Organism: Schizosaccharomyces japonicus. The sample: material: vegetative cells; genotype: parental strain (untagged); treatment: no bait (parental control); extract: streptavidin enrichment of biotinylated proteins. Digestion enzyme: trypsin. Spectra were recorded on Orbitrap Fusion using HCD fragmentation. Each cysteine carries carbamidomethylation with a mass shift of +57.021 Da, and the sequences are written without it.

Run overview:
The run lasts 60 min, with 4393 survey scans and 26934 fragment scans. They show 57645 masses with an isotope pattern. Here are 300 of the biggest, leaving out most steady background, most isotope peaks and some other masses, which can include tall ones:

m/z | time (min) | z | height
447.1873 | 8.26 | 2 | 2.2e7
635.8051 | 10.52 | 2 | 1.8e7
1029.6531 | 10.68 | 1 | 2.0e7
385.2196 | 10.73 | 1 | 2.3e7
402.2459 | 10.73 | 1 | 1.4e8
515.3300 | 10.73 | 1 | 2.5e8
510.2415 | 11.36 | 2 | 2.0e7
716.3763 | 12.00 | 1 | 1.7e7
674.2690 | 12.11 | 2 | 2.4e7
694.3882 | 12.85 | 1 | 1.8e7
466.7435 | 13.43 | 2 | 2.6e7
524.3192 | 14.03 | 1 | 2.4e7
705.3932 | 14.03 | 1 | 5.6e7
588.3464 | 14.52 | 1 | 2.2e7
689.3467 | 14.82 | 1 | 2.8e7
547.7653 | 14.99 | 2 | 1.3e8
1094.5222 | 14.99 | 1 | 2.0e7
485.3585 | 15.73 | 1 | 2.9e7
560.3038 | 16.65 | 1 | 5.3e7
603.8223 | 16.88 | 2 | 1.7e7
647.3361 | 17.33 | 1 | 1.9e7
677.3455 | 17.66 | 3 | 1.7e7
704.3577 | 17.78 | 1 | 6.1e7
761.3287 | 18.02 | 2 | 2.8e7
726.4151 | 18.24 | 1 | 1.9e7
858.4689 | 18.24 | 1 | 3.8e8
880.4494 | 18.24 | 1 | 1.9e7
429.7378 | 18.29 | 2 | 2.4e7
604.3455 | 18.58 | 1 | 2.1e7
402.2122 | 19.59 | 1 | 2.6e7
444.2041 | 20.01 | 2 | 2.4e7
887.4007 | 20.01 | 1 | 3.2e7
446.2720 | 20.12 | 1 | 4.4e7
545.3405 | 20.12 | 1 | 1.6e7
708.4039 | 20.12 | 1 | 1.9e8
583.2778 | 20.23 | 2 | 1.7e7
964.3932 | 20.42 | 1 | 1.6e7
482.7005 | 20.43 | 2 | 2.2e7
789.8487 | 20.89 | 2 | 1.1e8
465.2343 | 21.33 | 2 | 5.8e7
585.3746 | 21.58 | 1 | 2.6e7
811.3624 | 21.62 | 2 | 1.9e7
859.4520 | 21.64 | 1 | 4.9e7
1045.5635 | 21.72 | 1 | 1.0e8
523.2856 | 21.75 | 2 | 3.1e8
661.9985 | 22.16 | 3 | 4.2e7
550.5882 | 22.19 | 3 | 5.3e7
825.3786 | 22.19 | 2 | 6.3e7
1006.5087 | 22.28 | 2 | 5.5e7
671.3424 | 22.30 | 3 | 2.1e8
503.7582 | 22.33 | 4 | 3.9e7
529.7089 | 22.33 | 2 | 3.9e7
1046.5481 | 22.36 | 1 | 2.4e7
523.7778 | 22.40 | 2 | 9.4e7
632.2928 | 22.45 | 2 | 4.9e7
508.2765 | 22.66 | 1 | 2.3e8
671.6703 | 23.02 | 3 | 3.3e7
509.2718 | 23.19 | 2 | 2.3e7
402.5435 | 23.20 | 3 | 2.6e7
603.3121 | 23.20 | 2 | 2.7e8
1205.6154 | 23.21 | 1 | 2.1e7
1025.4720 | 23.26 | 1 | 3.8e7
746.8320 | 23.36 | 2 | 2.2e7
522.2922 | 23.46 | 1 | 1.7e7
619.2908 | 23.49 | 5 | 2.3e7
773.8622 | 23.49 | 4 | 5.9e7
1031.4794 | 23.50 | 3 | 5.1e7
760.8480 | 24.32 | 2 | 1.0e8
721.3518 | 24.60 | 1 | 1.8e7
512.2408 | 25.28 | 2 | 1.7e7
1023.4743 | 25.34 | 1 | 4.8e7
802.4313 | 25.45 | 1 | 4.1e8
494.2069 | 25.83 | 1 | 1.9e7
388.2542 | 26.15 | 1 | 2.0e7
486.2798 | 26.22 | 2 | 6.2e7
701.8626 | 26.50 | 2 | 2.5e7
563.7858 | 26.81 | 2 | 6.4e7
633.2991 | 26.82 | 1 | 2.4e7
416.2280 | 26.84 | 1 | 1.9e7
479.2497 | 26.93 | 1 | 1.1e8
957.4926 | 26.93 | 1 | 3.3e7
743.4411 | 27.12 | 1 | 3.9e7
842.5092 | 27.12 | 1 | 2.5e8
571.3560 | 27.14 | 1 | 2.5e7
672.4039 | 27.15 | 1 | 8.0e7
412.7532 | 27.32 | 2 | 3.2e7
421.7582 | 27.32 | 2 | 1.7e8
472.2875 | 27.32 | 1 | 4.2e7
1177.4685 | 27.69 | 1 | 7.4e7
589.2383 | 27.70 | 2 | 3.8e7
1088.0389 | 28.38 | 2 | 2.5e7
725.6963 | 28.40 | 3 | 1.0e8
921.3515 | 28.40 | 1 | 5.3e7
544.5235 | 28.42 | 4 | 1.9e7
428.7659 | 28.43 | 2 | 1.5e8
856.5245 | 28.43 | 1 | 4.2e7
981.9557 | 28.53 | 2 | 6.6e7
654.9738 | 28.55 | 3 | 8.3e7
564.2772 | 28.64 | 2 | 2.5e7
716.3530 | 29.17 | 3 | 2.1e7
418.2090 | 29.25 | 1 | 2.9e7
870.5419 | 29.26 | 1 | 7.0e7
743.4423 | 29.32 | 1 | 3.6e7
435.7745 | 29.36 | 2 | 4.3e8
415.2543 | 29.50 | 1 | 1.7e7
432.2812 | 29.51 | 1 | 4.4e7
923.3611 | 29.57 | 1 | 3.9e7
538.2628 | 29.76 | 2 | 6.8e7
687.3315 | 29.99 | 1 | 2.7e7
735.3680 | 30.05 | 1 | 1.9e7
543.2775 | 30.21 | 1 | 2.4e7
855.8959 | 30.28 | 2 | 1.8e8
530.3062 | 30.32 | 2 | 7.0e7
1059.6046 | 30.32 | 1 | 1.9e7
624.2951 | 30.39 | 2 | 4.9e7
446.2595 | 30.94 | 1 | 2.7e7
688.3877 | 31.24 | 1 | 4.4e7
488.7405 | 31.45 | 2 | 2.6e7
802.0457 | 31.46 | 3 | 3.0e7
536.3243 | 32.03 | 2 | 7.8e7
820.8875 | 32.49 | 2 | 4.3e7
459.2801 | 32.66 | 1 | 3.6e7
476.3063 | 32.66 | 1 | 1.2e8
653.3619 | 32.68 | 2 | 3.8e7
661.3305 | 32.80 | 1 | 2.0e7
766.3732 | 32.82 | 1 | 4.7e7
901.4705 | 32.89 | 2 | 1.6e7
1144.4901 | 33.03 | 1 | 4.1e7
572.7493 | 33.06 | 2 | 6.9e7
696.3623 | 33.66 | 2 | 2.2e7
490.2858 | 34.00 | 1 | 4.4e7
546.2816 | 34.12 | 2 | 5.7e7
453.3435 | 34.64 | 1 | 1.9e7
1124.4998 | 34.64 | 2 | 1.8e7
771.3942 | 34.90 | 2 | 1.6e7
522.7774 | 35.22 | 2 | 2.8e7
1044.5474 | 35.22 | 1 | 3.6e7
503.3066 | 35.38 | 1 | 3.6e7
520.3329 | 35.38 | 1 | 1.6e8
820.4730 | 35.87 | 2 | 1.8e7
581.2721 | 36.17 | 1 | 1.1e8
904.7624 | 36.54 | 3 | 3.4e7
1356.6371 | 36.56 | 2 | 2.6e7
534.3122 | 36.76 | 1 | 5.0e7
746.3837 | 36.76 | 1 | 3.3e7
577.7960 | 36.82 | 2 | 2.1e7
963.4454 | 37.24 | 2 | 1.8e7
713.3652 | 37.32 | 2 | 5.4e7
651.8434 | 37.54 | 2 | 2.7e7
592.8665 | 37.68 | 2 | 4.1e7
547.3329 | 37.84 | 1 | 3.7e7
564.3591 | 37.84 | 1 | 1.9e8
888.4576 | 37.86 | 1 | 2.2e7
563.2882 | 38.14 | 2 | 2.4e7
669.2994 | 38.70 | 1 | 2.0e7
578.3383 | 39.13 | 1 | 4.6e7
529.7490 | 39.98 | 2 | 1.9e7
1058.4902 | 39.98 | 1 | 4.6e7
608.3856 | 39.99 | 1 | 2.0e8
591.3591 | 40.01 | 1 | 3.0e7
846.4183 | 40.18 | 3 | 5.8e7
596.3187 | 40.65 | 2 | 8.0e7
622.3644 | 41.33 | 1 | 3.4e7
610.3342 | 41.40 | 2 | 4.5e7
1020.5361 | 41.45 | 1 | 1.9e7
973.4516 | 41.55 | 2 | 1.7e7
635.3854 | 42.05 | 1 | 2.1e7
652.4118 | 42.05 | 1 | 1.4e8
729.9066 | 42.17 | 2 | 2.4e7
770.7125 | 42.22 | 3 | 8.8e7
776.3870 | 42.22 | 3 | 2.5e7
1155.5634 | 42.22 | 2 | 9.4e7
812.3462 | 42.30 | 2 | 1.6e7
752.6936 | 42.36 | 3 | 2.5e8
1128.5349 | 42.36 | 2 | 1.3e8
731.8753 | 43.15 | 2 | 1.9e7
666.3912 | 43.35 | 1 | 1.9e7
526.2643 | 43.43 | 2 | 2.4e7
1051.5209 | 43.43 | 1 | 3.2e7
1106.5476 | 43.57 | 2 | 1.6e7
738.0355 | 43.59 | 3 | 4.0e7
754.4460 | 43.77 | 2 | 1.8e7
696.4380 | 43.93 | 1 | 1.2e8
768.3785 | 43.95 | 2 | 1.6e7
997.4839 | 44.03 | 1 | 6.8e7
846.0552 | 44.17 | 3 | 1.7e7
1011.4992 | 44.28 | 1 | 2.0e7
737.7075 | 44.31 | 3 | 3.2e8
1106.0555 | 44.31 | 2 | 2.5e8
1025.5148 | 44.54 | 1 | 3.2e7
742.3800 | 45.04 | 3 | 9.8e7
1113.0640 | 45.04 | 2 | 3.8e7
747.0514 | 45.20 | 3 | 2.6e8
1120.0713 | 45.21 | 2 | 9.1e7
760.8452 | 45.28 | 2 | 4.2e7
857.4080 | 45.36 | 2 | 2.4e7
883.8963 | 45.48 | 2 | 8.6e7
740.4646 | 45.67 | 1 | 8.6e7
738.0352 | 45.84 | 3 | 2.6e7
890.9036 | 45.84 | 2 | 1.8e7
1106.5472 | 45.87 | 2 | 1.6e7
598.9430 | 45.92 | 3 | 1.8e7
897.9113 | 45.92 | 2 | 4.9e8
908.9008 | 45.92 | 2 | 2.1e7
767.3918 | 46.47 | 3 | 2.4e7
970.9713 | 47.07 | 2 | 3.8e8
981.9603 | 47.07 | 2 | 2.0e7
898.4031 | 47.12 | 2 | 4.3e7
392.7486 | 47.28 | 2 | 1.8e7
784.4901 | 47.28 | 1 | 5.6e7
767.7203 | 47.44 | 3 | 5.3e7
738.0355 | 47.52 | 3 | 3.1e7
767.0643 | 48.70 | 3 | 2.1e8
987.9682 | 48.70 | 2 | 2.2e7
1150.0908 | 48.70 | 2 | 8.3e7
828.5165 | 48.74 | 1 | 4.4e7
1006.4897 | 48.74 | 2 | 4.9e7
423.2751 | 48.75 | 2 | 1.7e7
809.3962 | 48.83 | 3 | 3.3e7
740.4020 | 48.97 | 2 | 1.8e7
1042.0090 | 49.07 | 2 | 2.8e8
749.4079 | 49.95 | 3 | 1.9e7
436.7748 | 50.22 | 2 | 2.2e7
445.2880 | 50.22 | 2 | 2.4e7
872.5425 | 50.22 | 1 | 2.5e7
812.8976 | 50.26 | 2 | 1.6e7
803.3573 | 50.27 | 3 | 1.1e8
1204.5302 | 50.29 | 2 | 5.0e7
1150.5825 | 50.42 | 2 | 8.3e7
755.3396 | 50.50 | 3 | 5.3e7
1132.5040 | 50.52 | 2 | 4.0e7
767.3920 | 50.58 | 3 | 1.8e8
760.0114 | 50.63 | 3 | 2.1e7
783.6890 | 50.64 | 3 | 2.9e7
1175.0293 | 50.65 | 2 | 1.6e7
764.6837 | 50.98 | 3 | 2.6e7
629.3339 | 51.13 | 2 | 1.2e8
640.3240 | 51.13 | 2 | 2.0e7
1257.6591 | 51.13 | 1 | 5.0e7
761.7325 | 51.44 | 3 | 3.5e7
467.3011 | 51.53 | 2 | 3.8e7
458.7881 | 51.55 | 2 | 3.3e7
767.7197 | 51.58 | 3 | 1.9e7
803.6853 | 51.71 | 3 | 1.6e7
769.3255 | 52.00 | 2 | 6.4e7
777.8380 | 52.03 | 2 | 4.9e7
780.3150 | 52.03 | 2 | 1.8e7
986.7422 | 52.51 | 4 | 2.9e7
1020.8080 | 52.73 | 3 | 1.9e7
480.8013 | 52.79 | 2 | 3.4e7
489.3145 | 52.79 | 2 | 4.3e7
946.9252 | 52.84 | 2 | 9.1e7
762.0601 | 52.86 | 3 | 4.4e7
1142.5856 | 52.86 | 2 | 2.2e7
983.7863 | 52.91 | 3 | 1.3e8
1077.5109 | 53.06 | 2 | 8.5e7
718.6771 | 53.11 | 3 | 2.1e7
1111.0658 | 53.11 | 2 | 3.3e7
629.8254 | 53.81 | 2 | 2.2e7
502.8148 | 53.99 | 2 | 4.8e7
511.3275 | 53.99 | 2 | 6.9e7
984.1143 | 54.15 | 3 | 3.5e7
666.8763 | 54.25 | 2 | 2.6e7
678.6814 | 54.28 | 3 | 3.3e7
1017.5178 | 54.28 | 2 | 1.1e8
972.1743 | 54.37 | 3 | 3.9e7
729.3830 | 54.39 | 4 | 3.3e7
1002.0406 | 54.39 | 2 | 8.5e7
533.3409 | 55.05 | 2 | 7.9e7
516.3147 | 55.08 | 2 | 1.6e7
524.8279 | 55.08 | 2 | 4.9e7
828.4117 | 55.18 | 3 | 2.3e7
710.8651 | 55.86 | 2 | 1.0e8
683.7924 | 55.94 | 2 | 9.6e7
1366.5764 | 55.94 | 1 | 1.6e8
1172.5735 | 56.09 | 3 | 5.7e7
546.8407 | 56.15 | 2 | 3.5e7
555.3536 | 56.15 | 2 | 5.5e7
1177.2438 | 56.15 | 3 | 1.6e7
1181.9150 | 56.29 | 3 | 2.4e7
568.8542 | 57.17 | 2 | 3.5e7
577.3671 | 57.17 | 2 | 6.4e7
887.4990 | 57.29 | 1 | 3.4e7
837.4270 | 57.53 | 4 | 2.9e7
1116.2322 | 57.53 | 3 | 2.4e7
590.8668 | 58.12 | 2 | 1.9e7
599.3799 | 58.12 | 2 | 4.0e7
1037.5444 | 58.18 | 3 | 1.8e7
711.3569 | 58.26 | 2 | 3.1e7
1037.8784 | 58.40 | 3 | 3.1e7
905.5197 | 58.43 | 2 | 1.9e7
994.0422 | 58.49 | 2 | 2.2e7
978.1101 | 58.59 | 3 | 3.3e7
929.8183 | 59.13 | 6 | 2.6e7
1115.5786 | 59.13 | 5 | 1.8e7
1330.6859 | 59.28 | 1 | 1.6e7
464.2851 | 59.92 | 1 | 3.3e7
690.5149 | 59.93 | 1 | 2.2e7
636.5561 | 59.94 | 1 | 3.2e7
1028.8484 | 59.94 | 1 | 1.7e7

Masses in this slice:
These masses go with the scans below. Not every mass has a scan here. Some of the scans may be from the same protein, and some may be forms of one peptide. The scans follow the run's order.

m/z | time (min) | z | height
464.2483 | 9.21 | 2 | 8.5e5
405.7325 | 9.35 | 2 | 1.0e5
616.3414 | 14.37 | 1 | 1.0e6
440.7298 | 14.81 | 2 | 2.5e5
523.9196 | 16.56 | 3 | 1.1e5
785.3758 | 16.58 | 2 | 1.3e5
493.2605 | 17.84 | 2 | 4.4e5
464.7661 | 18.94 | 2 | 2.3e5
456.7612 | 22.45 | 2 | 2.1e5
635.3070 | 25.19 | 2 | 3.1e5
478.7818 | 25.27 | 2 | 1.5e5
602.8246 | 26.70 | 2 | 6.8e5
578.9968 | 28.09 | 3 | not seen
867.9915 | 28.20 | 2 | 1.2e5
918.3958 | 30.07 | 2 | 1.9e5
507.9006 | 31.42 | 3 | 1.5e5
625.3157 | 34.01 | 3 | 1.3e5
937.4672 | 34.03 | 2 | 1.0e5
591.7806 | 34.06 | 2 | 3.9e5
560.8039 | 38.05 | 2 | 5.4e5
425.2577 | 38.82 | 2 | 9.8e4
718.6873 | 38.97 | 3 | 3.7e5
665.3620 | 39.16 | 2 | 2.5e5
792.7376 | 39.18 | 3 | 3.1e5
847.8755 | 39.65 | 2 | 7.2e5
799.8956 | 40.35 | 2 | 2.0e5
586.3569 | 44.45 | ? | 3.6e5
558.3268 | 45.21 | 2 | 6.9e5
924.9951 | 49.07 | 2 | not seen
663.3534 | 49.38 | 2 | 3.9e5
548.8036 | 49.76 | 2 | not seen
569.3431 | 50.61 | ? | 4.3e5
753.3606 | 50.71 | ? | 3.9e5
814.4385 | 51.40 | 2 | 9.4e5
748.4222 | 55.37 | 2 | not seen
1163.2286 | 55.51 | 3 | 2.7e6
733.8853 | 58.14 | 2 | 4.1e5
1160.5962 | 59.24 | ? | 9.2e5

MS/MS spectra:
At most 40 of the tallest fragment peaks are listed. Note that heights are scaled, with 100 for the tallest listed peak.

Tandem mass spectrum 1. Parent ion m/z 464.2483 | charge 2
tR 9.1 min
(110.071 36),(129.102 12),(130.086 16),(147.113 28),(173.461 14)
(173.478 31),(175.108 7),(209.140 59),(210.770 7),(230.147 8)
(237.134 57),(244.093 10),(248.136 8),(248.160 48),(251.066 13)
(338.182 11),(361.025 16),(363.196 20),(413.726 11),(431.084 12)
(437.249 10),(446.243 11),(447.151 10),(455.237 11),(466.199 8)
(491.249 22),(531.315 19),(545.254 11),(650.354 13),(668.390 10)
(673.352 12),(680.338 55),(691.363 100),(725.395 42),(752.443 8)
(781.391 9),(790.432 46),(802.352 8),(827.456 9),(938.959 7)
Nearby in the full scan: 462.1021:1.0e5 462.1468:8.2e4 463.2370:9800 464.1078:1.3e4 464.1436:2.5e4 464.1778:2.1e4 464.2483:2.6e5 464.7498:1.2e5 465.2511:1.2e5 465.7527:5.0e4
Peptide: HVTVQDTK
Probability correct: 99%
Other possibilities: none
Interpreted peaks:
- 110.07: imm. H
- 129.10: y1-18
- 130.09: y1-17
- 147.11: y1
- 209.14: a2
- 230.15: y2-18
- 237.13: b2
- 244.09: internal QD
- 248.16: y2
- 338.18: b3
- 437.25: b4
- 455.24: p-18(2+)
- 491.25: y4
- 673.35: y6-18
- 680.34: b6
- 691.36: y6
- 781.39: b7
- 790.43: y7

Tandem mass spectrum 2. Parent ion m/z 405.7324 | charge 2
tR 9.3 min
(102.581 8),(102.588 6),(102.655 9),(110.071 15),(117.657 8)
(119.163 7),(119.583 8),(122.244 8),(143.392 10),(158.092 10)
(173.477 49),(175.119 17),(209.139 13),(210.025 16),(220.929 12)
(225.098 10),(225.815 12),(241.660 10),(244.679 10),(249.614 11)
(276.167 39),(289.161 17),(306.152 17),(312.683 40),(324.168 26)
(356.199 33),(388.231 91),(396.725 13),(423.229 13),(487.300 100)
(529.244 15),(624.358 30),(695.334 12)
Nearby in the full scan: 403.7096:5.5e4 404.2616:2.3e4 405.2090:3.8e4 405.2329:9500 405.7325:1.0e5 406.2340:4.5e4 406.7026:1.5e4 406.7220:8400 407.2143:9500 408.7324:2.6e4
Peptide: VSHVVGGR
Probability correct: 99%
Other possibilities: none
Interpreted peaks:
- 110.07: imm. H
- 158.09: y1-17
- 175.12: y1
- 225.10: internal SH
- 289.16: y3
- 306.15: b3-18
- 312.68: y6(2+)
- 324.17: b3
- 356.20: y7(2+)
- 388.23: y4
- 396.73: p-18(2+)
- 487.30: y5
- 624.36: y6

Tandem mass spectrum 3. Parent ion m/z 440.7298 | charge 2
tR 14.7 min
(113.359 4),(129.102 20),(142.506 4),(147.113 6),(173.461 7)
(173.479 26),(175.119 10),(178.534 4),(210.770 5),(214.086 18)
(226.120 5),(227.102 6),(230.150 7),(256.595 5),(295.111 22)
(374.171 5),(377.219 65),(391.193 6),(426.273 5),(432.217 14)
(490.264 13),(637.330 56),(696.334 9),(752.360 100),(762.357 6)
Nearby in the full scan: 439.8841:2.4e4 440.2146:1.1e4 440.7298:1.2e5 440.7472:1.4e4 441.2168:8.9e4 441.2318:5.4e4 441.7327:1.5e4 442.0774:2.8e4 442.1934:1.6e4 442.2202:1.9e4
Peptide: KDFVSER
Probability correct: 99%
Other possibilities: none
Interpreted peaks:
- 175.12: y1
- 226.12: b2-18
- 227.10: b2-17
- 374.17: b3-17
- 391.19: b3
- 432.22: p-17(2+)
- 490.26: b4
- 637.33: y5
- 752.36: y6

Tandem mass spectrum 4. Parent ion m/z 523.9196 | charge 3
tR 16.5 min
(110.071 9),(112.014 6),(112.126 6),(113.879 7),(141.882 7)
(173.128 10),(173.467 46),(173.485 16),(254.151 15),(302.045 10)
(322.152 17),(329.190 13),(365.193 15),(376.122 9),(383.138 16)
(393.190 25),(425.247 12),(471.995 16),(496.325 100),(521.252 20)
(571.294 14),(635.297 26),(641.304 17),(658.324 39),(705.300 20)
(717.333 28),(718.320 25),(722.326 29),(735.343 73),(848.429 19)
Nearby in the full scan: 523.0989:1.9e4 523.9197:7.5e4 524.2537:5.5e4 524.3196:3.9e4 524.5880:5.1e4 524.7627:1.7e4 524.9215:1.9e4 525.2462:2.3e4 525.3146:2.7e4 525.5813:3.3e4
Peptide: QVHPDTGISNQAM(ox)R
Probability correct: 99%
Other possibilities: none
Interpreted peaks:
- 110.07: imm. H
- 322.15: y2
- 365.19: b3
- 393.19: y3
- 521.25: y4
- 571.29: y5-64
- 635.30: y5
- 658.32: y6-64
- 705.30: y6-17
- 717.33: b7-18
- 718.32: b7-17
- 722.33: y6
- 735.34: b7
- 848.43: b8

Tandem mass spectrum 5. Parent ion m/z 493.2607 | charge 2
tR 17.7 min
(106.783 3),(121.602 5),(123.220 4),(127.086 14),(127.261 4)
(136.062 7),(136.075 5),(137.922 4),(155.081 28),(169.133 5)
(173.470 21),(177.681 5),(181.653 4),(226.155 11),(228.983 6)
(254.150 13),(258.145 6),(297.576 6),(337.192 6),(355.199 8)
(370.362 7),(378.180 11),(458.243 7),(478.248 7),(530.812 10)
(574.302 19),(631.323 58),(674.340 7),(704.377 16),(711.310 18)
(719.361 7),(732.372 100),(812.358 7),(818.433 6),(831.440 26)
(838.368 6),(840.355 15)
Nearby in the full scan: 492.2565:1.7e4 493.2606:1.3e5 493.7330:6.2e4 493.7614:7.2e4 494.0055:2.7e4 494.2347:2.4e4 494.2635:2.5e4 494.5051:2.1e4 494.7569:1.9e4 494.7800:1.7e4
Peptide: GPVTGPVCAK
Probability correct: 99%
Other possibilities: none
Interpreted peaks:
- 127.09: a2
- 155.08: b2
- 226.16: a3
- 254.15: b3
- 258.15: internal VTG
- 355.20: b4
- 378.18: y3
- 574.30: y5
- 631.32: y6
- 732.37: y7
- 831.44: y8

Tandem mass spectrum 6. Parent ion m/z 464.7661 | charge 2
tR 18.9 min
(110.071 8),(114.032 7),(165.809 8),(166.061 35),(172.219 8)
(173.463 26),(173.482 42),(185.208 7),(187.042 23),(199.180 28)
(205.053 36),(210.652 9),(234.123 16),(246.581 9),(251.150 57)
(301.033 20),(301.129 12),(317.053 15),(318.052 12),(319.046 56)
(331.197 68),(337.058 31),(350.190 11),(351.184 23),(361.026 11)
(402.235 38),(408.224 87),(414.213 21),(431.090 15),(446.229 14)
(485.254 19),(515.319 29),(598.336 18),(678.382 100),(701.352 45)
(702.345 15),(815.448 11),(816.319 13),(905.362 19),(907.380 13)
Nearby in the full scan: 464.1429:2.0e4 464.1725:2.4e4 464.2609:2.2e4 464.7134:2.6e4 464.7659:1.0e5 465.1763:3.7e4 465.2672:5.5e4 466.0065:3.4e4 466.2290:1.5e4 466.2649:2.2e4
Peptide: IHYLAPSK
Probability correct: 99%
Other possibilities: none
Interpreted peaks:
- 110.07: imm. H
- 251.15: b2
- 301.13: internal HY
- 331.20: y3
- 402.24: y4
- 408.22: y7(2+)
- 414.21: b3
- 485.25: internal HYLA
- 515.32: y5
- 598.34: b5
- 678.38: y6
- 815.45: y7

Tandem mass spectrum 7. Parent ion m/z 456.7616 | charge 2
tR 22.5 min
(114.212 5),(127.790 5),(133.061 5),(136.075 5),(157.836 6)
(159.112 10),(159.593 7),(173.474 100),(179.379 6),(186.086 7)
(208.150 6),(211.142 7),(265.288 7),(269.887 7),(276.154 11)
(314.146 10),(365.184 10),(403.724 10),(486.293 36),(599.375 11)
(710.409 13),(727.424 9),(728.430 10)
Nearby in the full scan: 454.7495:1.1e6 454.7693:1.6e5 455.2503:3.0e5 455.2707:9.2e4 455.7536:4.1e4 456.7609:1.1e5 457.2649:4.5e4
Peptide: ANQLPIEK
Probability correct: 98%
Other possibilities: none
Interpreted peaks:
- 186.09: b2
- 276.15: y2
- 314.15: b3
- 486.29: y4
- 599.38: y5
- 710.41: y6-17
- 727.42: y6

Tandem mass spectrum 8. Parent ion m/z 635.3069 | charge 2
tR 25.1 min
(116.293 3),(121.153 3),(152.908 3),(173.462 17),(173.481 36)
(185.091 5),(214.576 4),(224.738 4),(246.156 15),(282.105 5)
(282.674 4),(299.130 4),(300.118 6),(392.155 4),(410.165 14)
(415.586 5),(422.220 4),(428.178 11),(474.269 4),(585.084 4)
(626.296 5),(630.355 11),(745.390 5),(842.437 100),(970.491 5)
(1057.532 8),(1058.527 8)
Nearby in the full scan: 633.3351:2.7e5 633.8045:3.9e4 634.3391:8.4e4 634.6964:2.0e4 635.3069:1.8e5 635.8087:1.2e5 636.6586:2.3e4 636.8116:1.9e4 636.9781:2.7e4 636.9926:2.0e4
Peptide: DPSQPDGVIDAR
Probability correct: 99%
Other possibilities: none
Interpreted peaks:
- 185.09: a2
- 246.16: y2
- 282.11: b3-18
- 300.12: b3
- 410.17: b4-18
- 428.18: b4
- 474.27: y4
- 626.30: p-18(2+)
- 630.36: y6
- 745.39: y7
- 842.44: y8
- 970.49: y9
- 1057.53: y10
- 1058.53: y10 M+1

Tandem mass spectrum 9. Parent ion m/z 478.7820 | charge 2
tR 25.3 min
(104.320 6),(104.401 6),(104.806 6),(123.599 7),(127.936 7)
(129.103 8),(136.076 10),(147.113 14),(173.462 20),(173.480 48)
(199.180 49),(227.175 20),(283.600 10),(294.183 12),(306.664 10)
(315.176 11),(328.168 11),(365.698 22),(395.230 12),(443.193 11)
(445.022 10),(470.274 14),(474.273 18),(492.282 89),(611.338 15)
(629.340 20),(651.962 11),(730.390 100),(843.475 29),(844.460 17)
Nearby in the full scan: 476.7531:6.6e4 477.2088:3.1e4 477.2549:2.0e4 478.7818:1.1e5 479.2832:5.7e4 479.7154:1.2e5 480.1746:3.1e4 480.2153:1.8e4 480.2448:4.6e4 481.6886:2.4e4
Peptide: LLTHPTFK
Probability correct: 99%
Other possibilities: none
Interpreted peaks:
- 129.10: y1-18
- 147.11: y1
- 199.18: a2
- 227.18: b2
- 294.18: y2
- 306.66: y5-17(2+)
- 315.18: y5(2+)
- 365.70: y6(2+)
- 395.23: y3
- 470.27: p-17(2+)
- 474.27: y4-18
- 492.28: y4
- 629.34: y5
- 730.39: y6
- 843.48: y7

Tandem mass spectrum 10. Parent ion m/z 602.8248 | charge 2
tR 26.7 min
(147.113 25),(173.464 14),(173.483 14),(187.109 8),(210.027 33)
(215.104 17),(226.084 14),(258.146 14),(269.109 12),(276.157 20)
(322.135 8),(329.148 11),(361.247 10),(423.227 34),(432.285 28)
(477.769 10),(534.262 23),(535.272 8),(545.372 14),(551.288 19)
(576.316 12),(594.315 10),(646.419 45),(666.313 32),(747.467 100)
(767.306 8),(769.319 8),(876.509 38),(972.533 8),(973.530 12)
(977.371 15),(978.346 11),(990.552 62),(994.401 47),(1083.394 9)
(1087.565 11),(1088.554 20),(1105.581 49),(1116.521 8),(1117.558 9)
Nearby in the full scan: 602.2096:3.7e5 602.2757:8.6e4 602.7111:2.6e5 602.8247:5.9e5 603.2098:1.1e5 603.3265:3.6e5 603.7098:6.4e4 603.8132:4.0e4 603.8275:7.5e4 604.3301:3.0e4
Peptide: VDNETTIATIK
Probability correct: 99%
Other possibilities: none
Interpreted peaks:
- 147.11: y1
- 187.11: a2
- 215.10: b2
- 329.15: b3
- 361.25: y3
- 432.29: y4
- 545.37: y5
- 594.32: p-17(2+)
- 646.42: y6
- 747.47: y7
- 876.51: y8
- 973.53: y9-17
- 990.55: y9
- 1087.57: y10-18
- 1088.55: y10-17
- 1105.58: y10

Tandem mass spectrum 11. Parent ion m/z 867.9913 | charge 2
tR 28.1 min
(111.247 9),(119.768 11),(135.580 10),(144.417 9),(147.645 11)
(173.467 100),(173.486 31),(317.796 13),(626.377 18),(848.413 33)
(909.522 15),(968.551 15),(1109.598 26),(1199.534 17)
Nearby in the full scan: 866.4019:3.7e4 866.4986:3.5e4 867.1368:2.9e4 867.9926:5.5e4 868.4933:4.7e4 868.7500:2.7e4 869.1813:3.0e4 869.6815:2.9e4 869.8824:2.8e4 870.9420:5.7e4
Peptide: KVEAVVAEAAPAAAAAPAK
Probability correct: 60%
Other possibilities: none
Interpreted peaks:
- 626.38: b6
- 909.52: y11
- 968.55: b10
- 1109.60: y13

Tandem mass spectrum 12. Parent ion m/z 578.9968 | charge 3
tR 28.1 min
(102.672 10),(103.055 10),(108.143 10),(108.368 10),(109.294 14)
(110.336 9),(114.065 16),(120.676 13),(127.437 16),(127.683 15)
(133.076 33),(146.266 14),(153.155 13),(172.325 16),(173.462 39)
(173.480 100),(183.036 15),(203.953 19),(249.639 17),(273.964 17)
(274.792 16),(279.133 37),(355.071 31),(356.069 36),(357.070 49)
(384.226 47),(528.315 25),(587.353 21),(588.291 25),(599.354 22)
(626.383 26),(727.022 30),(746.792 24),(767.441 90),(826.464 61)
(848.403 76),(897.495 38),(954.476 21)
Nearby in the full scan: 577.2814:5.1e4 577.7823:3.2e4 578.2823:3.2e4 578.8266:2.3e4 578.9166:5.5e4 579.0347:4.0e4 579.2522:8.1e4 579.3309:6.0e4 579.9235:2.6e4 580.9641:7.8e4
Peptide: KVEAVVAEAAPAAAAAPAK
Probability correct: 90%
Other possibilities: none
Interpreted peaks:
- 384.23: y9(2+)
- 528.32: y6
- 599.35: y7
- 626.38: b6
- 767.44: y9
- 826.46: b8
- 897.50: b9

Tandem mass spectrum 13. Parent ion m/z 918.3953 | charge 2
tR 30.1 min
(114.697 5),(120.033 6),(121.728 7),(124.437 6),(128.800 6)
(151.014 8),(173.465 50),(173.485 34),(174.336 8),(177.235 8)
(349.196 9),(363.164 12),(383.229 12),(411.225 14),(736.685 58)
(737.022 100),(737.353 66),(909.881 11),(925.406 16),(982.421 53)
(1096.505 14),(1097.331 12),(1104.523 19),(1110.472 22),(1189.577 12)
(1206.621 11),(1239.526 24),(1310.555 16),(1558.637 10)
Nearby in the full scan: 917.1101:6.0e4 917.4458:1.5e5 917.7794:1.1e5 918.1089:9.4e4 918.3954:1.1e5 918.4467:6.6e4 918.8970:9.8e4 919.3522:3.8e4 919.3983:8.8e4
Peptide: TNFYAEQGGQEYDTGR
Probability correct: 90%
Other possibilities: none
Interpreted peaks:
- 363.16: b3
- 909.88: p-17(2+)
- 925.41: y8
- 982.42: y9
- 1110.47: y10
- 1239.53: y11
- 1310.56: y12

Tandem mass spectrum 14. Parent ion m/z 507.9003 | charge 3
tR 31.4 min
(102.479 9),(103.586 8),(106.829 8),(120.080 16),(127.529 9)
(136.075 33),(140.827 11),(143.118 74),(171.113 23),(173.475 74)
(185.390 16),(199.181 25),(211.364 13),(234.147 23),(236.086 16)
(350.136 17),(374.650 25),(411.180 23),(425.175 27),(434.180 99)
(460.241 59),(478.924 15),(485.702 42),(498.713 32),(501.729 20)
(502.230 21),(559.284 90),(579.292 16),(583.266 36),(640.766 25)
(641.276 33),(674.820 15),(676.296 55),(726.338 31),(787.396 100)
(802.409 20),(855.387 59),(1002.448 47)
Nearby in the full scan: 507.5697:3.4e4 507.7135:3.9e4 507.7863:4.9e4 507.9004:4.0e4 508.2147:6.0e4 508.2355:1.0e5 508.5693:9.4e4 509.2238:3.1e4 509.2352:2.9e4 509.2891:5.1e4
Peptide: AVADYFEEHPESK
Probability correct: 99%
Other possibilities: none
Interpreted peaks:
- 120.08: imm. F
- 136.08: imm. Y
- 143.12: a2
- 171.11: b2
- 234.15: y2
- 350.14: internal ADY
- 460.24: y4
- 501.73: y8(2+)
- 502.23: p-17(3+)
- 579.29: y5-18
- 583.27: y9(2+)
- 640.77: y10(2+)
- 676.30: y11(2+)
- 726.34: y6
- 855.39: y7
- 1002.45: y8

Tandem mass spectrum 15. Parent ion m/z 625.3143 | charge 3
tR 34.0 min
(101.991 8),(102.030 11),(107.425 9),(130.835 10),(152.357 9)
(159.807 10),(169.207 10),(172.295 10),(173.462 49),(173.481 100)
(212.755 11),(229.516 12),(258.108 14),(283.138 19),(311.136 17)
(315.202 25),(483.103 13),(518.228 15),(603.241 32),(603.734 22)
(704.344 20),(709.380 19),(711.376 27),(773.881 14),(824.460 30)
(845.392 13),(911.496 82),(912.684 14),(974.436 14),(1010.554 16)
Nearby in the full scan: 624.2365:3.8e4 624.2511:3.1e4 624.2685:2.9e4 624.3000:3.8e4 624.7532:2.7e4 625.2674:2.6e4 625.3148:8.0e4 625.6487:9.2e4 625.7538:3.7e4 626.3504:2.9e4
Peptide: EAGAEGTTFVSLSTAHPAK
Probability correct: 90%
Other possibilities: none
Interpreted peaks:
- 258.11: b3
- 311.14: b4-18
- 315.20: y3
- 711.38: y7
- 824.46: y8
- 911.50: y9
- 1010.55: y10

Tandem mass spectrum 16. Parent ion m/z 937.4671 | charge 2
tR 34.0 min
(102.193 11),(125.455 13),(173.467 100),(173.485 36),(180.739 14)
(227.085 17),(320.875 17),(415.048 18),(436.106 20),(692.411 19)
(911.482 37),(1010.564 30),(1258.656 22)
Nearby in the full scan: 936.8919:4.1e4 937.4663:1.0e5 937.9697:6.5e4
Peptide: EAGAEGTTFVSLSTAHPAK
Probability correct: 60%
Other possibilities: none
Interpreted peaks:
- 911.48: y9
- 1010.56: y10
- 1258.66: y12

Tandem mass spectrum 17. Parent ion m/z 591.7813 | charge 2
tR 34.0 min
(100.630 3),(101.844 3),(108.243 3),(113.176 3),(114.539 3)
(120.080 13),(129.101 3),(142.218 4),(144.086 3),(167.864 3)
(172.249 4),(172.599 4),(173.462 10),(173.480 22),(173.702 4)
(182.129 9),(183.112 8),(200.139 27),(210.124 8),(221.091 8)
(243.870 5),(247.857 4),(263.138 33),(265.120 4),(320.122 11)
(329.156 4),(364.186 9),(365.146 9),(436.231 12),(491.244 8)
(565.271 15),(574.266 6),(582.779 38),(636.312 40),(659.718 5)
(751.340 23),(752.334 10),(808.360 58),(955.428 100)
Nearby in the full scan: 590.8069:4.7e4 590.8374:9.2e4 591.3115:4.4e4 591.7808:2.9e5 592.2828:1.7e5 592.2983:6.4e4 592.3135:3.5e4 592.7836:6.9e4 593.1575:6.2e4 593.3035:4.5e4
Peptide: QVFGDAEFNR
Probability correct: 99%
Other possibilities: none
Interpreted peaks:
- 120.08: imm. F
- 200.14: a2
- 210.12: b2-18
- 320.12: internal FGD
- 436.23: y3
- 565.27: y4
- 582.78: p-18(2+)
- 636.31: y5
- 751.34: y6
- 808.36: y7
- 955.43: y8

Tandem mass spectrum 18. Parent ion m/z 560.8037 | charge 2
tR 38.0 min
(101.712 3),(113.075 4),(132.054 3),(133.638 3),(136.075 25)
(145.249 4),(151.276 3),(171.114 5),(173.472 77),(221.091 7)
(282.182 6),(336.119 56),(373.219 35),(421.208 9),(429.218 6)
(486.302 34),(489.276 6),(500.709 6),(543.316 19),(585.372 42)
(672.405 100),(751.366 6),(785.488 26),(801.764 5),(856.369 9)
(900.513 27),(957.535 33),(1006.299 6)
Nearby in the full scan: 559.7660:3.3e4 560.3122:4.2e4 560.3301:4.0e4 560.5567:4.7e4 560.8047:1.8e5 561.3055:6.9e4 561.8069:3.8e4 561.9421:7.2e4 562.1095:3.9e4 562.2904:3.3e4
Peptide: YGDLSVLPTR
Probability correct: 99%
Other possibilities: none
Interpreted peaks:
- 136.08: imm. Y
- 221.09: b2
- 336.12: b3
- 373.22: y3
- 486.30: y4
- 585.37: y5
- 672.41: y6
- 785.49: y7
- 900.51: y8
- 957.54: y9

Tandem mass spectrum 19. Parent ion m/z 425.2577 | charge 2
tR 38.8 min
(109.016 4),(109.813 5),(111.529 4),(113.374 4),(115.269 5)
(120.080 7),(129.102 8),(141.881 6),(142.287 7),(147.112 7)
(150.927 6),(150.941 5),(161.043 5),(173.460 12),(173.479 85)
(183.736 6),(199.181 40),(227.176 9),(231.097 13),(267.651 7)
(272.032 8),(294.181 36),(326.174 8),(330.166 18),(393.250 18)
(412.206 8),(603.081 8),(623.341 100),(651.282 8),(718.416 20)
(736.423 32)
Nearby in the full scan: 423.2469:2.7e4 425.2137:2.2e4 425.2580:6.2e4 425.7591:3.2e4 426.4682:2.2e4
Peptide: LLTEVFK
Probability correct: 95%
Other possibilities: none
Interpreted peaks:
- 120.08: imm. F
- 129.10: y1-18
- 147.11: y1
- 199.18: a2
- 227.18: b2
- 231.10: internal TE
- 294.18: y2
- 330.17: internal TEV
- 393.25: y3
- 623.34: y5
- 718.42: y6-18
- 736.42: y6

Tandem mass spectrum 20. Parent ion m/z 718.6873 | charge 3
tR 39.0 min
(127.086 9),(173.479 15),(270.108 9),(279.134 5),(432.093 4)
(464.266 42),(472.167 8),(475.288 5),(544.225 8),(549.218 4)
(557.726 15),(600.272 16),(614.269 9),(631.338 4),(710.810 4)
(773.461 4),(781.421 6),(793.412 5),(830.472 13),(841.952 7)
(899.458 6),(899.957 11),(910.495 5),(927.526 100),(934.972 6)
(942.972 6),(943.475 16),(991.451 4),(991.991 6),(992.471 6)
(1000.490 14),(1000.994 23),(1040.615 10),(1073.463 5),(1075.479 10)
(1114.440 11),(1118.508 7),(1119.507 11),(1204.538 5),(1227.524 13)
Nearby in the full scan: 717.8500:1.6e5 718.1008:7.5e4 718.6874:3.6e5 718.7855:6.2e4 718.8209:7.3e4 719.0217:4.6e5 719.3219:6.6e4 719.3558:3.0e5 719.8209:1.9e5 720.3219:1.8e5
Peptide: GPDSDVYNHEIPGGQLTNLK
Probability correct: 90%
Other possibilities: none
Interpreted peaks:
- 127.09: a2
- 270.11: b3
- 464.27: y9(2+)
- 472.17: b5
- 475.29: y4
- 549.22: b10-17(2+)
- 557.73: b10(2+)
- 614.27: b11(2+)
- 710.81: b14-18(2+)
- 773.46: y7
- 830.47: y8
- 841.95: y15(2+)
- 899.46: y16(2+)
- 899.96: y16(2+) M+1
- 910.50: y9-17
- 927.53: y9
- 942.97: y17(2+)
- 1000.49: y18(2+)
- 1000.99: y18(2+) M+1
- 1040.62: y10
- 1114.44: b10
- 1227.52: b11

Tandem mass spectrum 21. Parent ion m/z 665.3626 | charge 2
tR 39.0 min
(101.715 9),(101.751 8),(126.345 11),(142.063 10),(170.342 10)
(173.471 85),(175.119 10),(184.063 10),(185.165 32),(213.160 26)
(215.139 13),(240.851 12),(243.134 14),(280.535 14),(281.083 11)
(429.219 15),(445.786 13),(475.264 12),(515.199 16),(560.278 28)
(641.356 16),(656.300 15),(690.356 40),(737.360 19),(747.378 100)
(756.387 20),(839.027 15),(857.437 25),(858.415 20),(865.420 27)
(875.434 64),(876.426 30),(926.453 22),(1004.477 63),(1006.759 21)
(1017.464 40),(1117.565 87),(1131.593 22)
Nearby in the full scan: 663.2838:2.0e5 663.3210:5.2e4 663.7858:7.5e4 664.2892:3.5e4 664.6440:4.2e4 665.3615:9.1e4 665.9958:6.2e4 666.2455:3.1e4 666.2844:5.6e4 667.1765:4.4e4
Peptide: VILEQGPEAFAR
Probability correct: 99%
Other possibilities: none
Interpreted peaks:
- 175.12: y1
- 185.17: a2
- 213.16: b2
- 215.14: internal LE-28
- 243.13: internal LE
- 429.22: y8-18(2+)
- 690.36: y6
- 747.38: y7
- 858.42: y8-17
- 875.43: y8
- 1004.48: y9
- 1117.57: y10

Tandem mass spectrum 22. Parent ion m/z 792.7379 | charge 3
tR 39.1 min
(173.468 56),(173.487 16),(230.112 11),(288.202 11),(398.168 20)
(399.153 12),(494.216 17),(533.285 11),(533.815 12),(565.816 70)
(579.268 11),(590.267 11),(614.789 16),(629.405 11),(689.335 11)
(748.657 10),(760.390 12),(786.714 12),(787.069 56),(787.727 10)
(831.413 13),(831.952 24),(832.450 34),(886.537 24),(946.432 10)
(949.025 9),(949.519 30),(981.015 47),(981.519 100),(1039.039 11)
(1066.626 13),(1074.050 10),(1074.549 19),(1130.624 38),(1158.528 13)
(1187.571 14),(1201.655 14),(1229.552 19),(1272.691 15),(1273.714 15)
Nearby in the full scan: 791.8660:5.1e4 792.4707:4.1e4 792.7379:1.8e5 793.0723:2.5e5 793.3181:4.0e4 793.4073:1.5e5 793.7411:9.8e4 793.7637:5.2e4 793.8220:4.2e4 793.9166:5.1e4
Peptide: QTADPSNPGHVAAPM(ox)SGIIVEIR
Probability correct: 90%
Other possibilities: none
Interpreted peaks:
- 230.11: b2
- 288.20: y2
- 398.17: b4-18
- 399.15: b4-17
- 494.22: b10-18(2+)
- 533.29: internal PGHVAA
- 533.82: y10-64(2+)
- 565.82: y10(2+)
- 579.27: b12-18(2+)
- 590.27: internal PSNPGH
- 614.79: b13-18(2+)
- 629.41: y5
- 787.07: p-17(3+)
- 831.95: y16(2+)
- 832.45: y16(2+) M+1
- 886.54: y8
- 981.02: y19(2+)
- 981.52: y19(2+) M+1
- 1066.63: y10-64
- 1074.05: y21(2+)
- 1074.55: y21(2+) M+1
- 1130.62: y10
- 1158.53: b12-17
- 1201.66: y11
- 1229.55: b13-17
- 1272.69: y12

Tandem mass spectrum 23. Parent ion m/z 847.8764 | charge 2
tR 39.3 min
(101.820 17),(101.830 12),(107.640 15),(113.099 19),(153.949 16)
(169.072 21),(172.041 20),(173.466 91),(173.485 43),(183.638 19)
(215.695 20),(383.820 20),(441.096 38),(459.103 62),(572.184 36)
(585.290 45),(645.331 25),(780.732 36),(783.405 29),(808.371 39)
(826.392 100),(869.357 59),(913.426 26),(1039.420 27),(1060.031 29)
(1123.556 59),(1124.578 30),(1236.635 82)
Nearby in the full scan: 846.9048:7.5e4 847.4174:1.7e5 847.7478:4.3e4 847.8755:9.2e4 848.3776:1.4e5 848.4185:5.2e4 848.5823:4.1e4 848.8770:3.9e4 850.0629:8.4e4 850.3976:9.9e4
Peptide: no reliable match

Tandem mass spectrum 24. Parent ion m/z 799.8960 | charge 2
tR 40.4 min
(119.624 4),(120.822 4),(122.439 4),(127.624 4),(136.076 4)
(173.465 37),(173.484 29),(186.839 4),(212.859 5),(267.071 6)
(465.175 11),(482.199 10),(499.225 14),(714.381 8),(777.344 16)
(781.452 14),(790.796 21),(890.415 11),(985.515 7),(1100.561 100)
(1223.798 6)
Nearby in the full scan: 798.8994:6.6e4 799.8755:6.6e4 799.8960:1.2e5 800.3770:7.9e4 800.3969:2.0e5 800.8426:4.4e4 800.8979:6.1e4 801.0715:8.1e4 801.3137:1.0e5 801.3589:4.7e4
Peptide: AANNQPLLAEDEWK
Probability correct: 60%
Other possibilities: none
Interpreted peaks:
- 482.20: b5-17
- 499.23: b5
- 777.34: y6
- 890.42: y7
- 985.52: y8-18
- 1100.56: y9

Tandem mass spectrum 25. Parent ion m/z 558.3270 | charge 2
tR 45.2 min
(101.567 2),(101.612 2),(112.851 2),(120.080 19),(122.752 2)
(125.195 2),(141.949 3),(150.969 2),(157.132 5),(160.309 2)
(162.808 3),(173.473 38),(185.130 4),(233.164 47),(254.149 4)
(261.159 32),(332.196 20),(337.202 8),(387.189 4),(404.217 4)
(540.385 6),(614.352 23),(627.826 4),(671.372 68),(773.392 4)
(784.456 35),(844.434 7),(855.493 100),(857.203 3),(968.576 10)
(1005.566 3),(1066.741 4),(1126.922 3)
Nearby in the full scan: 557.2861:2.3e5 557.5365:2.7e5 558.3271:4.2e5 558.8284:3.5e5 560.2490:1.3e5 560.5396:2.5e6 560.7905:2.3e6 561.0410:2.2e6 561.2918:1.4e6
Peptide: FLALGPLQEK
Probability correct: 99%
Other possibilities: none
Interpreted peaks:
- 120.08: imm. F
- 157.13: internal LA-28
- 185.13: internal LA
- 233.16: a2
- 261.16: b2
- 332.20: b3
- 387.19: y3-17
- 404.22: y3
- 614.35: y5
- 671.37: y6
- 784.46: y7
- 855.49: y8
- 968.58: y9

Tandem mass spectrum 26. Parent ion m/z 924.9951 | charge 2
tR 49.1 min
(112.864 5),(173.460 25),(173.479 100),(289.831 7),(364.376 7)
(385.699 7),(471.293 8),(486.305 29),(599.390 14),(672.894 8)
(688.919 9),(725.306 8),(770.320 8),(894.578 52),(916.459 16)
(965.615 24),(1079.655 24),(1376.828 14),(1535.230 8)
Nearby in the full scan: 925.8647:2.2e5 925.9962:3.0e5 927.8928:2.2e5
Peptide: GQN(deam)GDPSLNAPVVLPTLR
Probability correct: 85%
Other possibilities: GQ(deam)NGDPSLNAPVVLPTLR (5%)
Interpreted peaks, taking the likeliest candidate:
- 486.31: y4
- 599.39: y5
- 688.92: y13(2+)
- 894.58: y8
- 965.62: y9
- 1079.66: y10
- 1376.83: y13

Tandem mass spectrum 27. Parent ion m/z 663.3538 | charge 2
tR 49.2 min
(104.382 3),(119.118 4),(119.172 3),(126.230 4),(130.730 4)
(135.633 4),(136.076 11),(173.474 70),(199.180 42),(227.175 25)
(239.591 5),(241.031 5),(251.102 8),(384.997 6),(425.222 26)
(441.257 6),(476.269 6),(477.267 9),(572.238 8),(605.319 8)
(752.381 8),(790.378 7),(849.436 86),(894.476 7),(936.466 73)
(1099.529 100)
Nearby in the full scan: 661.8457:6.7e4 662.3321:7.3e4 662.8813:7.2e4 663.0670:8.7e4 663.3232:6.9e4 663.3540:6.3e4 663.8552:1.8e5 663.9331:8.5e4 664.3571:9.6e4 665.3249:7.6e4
Peptide: LLYSPFESELK
Probability correct: 99%
Other possibilities: none
Interpreted peaks:
- 136.08: imm. Y
- 199.18: a2
- 227.18: b2
- 251.10: internal YS
- 425.22: y7(2+)
- 476.27: y4
- 477.27: b4
- 605.32: y5
- 752.38: y6
- 849.44: y7
- 936.47: y8
- 1099.53: y9

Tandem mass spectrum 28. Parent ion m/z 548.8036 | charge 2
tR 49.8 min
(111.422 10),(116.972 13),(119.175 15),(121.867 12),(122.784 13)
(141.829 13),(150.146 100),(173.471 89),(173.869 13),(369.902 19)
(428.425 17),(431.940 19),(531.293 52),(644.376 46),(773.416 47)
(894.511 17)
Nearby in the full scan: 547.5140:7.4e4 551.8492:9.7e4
Peptide: (pyro)-QIVEINLER
Probability correct: 85%
Other possibilities: none
Interpreted peaks:
- 531.29: y4
- 644.38: y5
- 773.42: y6

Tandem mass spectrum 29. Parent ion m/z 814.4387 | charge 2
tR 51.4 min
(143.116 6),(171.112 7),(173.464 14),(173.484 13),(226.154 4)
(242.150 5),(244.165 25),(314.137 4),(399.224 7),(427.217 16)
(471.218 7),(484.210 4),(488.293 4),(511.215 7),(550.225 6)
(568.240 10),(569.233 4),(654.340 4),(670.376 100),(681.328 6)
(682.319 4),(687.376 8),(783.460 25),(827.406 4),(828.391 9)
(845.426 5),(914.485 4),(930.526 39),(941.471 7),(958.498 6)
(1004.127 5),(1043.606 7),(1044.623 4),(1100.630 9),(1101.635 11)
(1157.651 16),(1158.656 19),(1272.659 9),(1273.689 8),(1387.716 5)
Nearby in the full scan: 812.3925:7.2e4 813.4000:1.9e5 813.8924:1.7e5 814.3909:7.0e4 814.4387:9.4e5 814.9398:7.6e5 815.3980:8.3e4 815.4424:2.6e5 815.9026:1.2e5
Peptide: GLANDGGLFIPSEIPK
Probability correct: 99%
Other possibilities: none
Interpreted peaks:
- 143.12: a2
- 171.11: b2
- 226.15: y2-18
- 242.15: b3
- 244.17: y2
- 427.22: internal IPSE
- 471.22: b5
- 511.22: b6-17
- 568.24: b7-17
- 670.38: y6
- 783.46: y7
- 827.41: b9-18
- 828.39: b9-17
- 930.53: y8
- 941.47: b10-17
- 958.50: b10
- 1043.61: y9
- 1100.63: y10
- 1101.64: y10 M+1
- 1157.65: y11
- 1158.66: y11 M+1

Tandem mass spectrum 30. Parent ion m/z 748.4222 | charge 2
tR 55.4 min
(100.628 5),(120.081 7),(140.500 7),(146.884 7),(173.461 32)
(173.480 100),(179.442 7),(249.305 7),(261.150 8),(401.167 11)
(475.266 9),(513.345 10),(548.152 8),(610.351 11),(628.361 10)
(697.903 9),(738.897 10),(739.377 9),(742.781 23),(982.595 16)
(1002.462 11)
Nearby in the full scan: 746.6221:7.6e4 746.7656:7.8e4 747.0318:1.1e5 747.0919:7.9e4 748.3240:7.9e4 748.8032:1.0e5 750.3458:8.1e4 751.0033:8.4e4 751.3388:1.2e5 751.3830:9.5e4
Peptide: GDLDILQIDGPVLK
Probability correct: 90%
Other possibilities: none
Interpreted peaks:
- 401.17: b4
- 513.35: y5
- 610.35: y6-18
- 628.36: y6
- 982.60: y9

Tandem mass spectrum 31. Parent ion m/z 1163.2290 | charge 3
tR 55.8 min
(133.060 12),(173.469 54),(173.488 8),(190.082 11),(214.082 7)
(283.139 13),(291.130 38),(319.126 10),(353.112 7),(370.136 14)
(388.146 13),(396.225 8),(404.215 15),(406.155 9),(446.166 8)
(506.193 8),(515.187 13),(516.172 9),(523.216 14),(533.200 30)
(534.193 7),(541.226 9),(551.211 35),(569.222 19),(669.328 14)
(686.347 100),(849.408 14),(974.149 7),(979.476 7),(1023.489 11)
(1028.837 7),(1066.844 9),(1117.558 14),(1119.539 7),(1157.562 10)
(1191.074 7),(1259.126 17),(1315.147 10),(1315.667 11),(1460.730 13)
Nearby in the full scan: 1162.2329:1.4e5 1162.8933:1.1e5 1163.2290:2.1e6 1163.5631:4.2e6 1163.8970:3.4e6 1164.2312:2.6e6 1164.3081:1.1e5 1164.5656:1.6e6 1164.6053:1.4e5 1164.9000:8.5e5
Peptide: no confident match

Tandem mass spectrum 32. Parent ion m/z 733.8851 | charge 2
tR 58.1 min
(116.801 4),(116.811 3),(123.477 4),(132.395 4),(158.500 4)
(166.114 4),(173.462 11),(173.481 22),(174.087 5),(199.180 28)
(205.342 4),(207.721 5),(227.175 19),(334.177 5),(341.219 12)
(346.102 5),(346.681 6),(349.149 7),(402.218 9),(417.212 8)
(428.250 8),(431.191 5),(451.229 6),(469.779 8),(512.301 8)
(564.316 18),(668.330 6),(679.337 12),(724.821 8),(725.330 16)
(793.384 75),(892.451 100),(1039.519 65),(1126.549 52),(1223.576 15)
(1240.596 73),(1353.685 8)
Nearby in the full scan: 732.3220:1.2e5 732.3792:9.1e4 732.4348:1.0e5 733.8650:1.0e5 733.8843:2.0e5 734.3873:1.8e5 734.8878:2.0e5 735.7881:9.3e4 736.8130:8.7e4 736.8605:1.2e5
Peptide: ILNSFVNDIFER
Probability correct: 99%
Other possibilities: none
Interpreted peaks:
- 199.18: a2
- 227.18: b2
- 334.18: internal SFV
- 341.22: b3
- 349.15: internal NSF
- 428.25: b4
- 451.23: y3
- 564.32: y4
- 679.34: y5
- 793.38: y6
- 892.45: y7
- 1039.52: y8
- 1126.55: y9
- 1223.58: y10-17
- 1240.60: y10
- 1353.69: y11

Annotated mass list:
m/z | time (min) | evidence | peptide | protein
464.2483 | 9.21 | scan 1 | HVTVQDTK | pyr1
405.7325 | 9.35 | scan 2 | VSHVVGGR | ala1
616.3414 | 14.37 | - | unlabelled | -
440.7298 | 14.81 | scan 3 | KDFVSER | Threonine synthase (B6JVL7)
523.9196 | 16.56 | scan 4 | QVHPDTGISNQAM(ox)R | htb1
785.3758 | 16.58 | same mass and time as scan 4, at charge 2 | QVHPDTGISNQAM(ox)R | htb1
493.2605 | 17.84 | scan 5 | GPVTGPVCAK | Threonine synthase (B6JVL7)
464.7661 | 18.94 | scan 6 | IHYLAPSK | idi1
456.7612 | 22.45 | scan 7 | ANQLPIEK | idi1
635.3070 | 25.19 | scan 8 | DPSQPDGVIDAR | pyr1
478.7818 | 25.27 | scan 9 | LLTHPTFK | pyr1
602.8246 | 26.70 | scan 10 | VDNETTIATIK | Threonine synthase (B6JVL7)
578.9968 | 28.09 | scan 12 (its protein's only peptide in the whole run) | KVEAVVAEAAPAAAAAPAK | Uncharacterized protein (B6K058) (rests on one peptide)
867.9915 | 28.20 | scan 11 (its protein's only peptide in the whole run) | KVEAVVAEAAPAAAAAPAK (uncertain) | Uncharacterized protein (B6K058), if the peptide is right (rests on one peptide)
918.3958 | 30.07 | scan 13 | TNFYAEQGGQEYDTGR | ala1
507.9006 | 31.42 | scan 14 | AVADYFEEHPESK | ala1
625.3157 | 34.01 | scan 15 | EAGAEGTTFVSLSTAHPAK | Threonine synthase (B6JVL7)
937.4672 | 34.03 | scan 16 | EAGAEGTTFVSLSTAHPAK (uncertain) | Threonine synthase (B6JVL7), if the peptide is right
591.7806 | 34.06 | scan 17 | QVFGDAEFNR | Threonine synthase (B6JVL7)
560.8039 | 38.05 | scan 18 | YGDLSVLPTR | pyr1
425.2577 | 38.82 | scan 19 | LLTEVFK | ala1
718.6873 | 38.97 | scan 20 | GPDSDVYNHEIPGGQLTNLK | pyr1
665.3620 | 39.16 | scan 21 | VILEQGPEAFAR | pyr1
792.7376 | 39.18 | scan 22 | QTADPSNPGHVAAPM(ox)SGIIVEIR | pyr1
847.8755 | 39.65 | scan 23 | unlabelled | -
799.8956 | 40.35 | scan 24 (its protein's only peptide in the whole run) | AANNQPLLAEDEWK (uncertain) | tif308, if the peptide is right (rests on one peptide)
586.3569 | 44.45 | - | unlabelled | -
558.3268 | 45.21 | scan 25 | FLALGPLQEK | pyr1
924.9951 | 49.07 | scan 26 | GQN(deam)GDPSLNAPVVLPTLR | pyr1
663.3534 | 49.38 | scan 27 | LLYSPFESELK | pyr1
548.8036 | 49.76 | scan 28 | (pyro)-QIVEINLER | Threonine synthase (B6JVL7)
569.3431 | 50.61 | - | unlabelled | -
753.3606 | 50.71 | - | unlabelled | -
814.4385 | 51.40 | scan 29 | GLANDGGLFIPSEIPK | Threonine synthase (B6JVL7)
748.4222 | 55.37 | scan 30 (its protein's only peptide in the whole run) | GDLDILQIDGPVLK | met16 (rests on one peptide)
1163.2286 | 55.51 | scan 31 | unlabelled | -
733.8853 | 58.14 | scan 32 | ILNSFVNDIFER | htb1
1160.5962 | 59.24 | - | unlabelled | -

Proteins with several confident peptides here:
- Scans 1, 8, 9, 18, 20, 21, 22, 25, 26 and 27: 10 peptides of Pyruvate carboxylase (pyr1, B6JVP9). These scans cover residues 460-467, 511-540, 550-561, 848-878, 1030-1039, 1065-1074, 1090-1097 and 1106-1128 of its 1184 residues.
- Scans 2, 13, 14 and 19: 4 peptides of Alanine--tRNA ligase (ala1, B6JYX5). These scans cover residues 125-131, 536-551, 840-852 and 919-926 of its 961 residues.
- Scans 3, 5, 10, 15, 17, 28 and 29: 7 peptides of Threonine synthase (SJAG_00432, B6JVL7). These scans cover residues 26-41, 216-225, 318-327, 392-409, 436-454 and 503-511 of its 517 residues. Scan 16 may belong here too.
- Scans 4 and 32: 2 peptides of Histone H2B (htb1, B6K5G6). These scans cover residues 46-71 of its 125 residues.
- Scans 6 and 7: 2 peptides of isopentenyl-diphosphate Delta-isomerase (idi1, B6K6H5). These scans cover residues 124-131 and 138-145 of its 228 residues.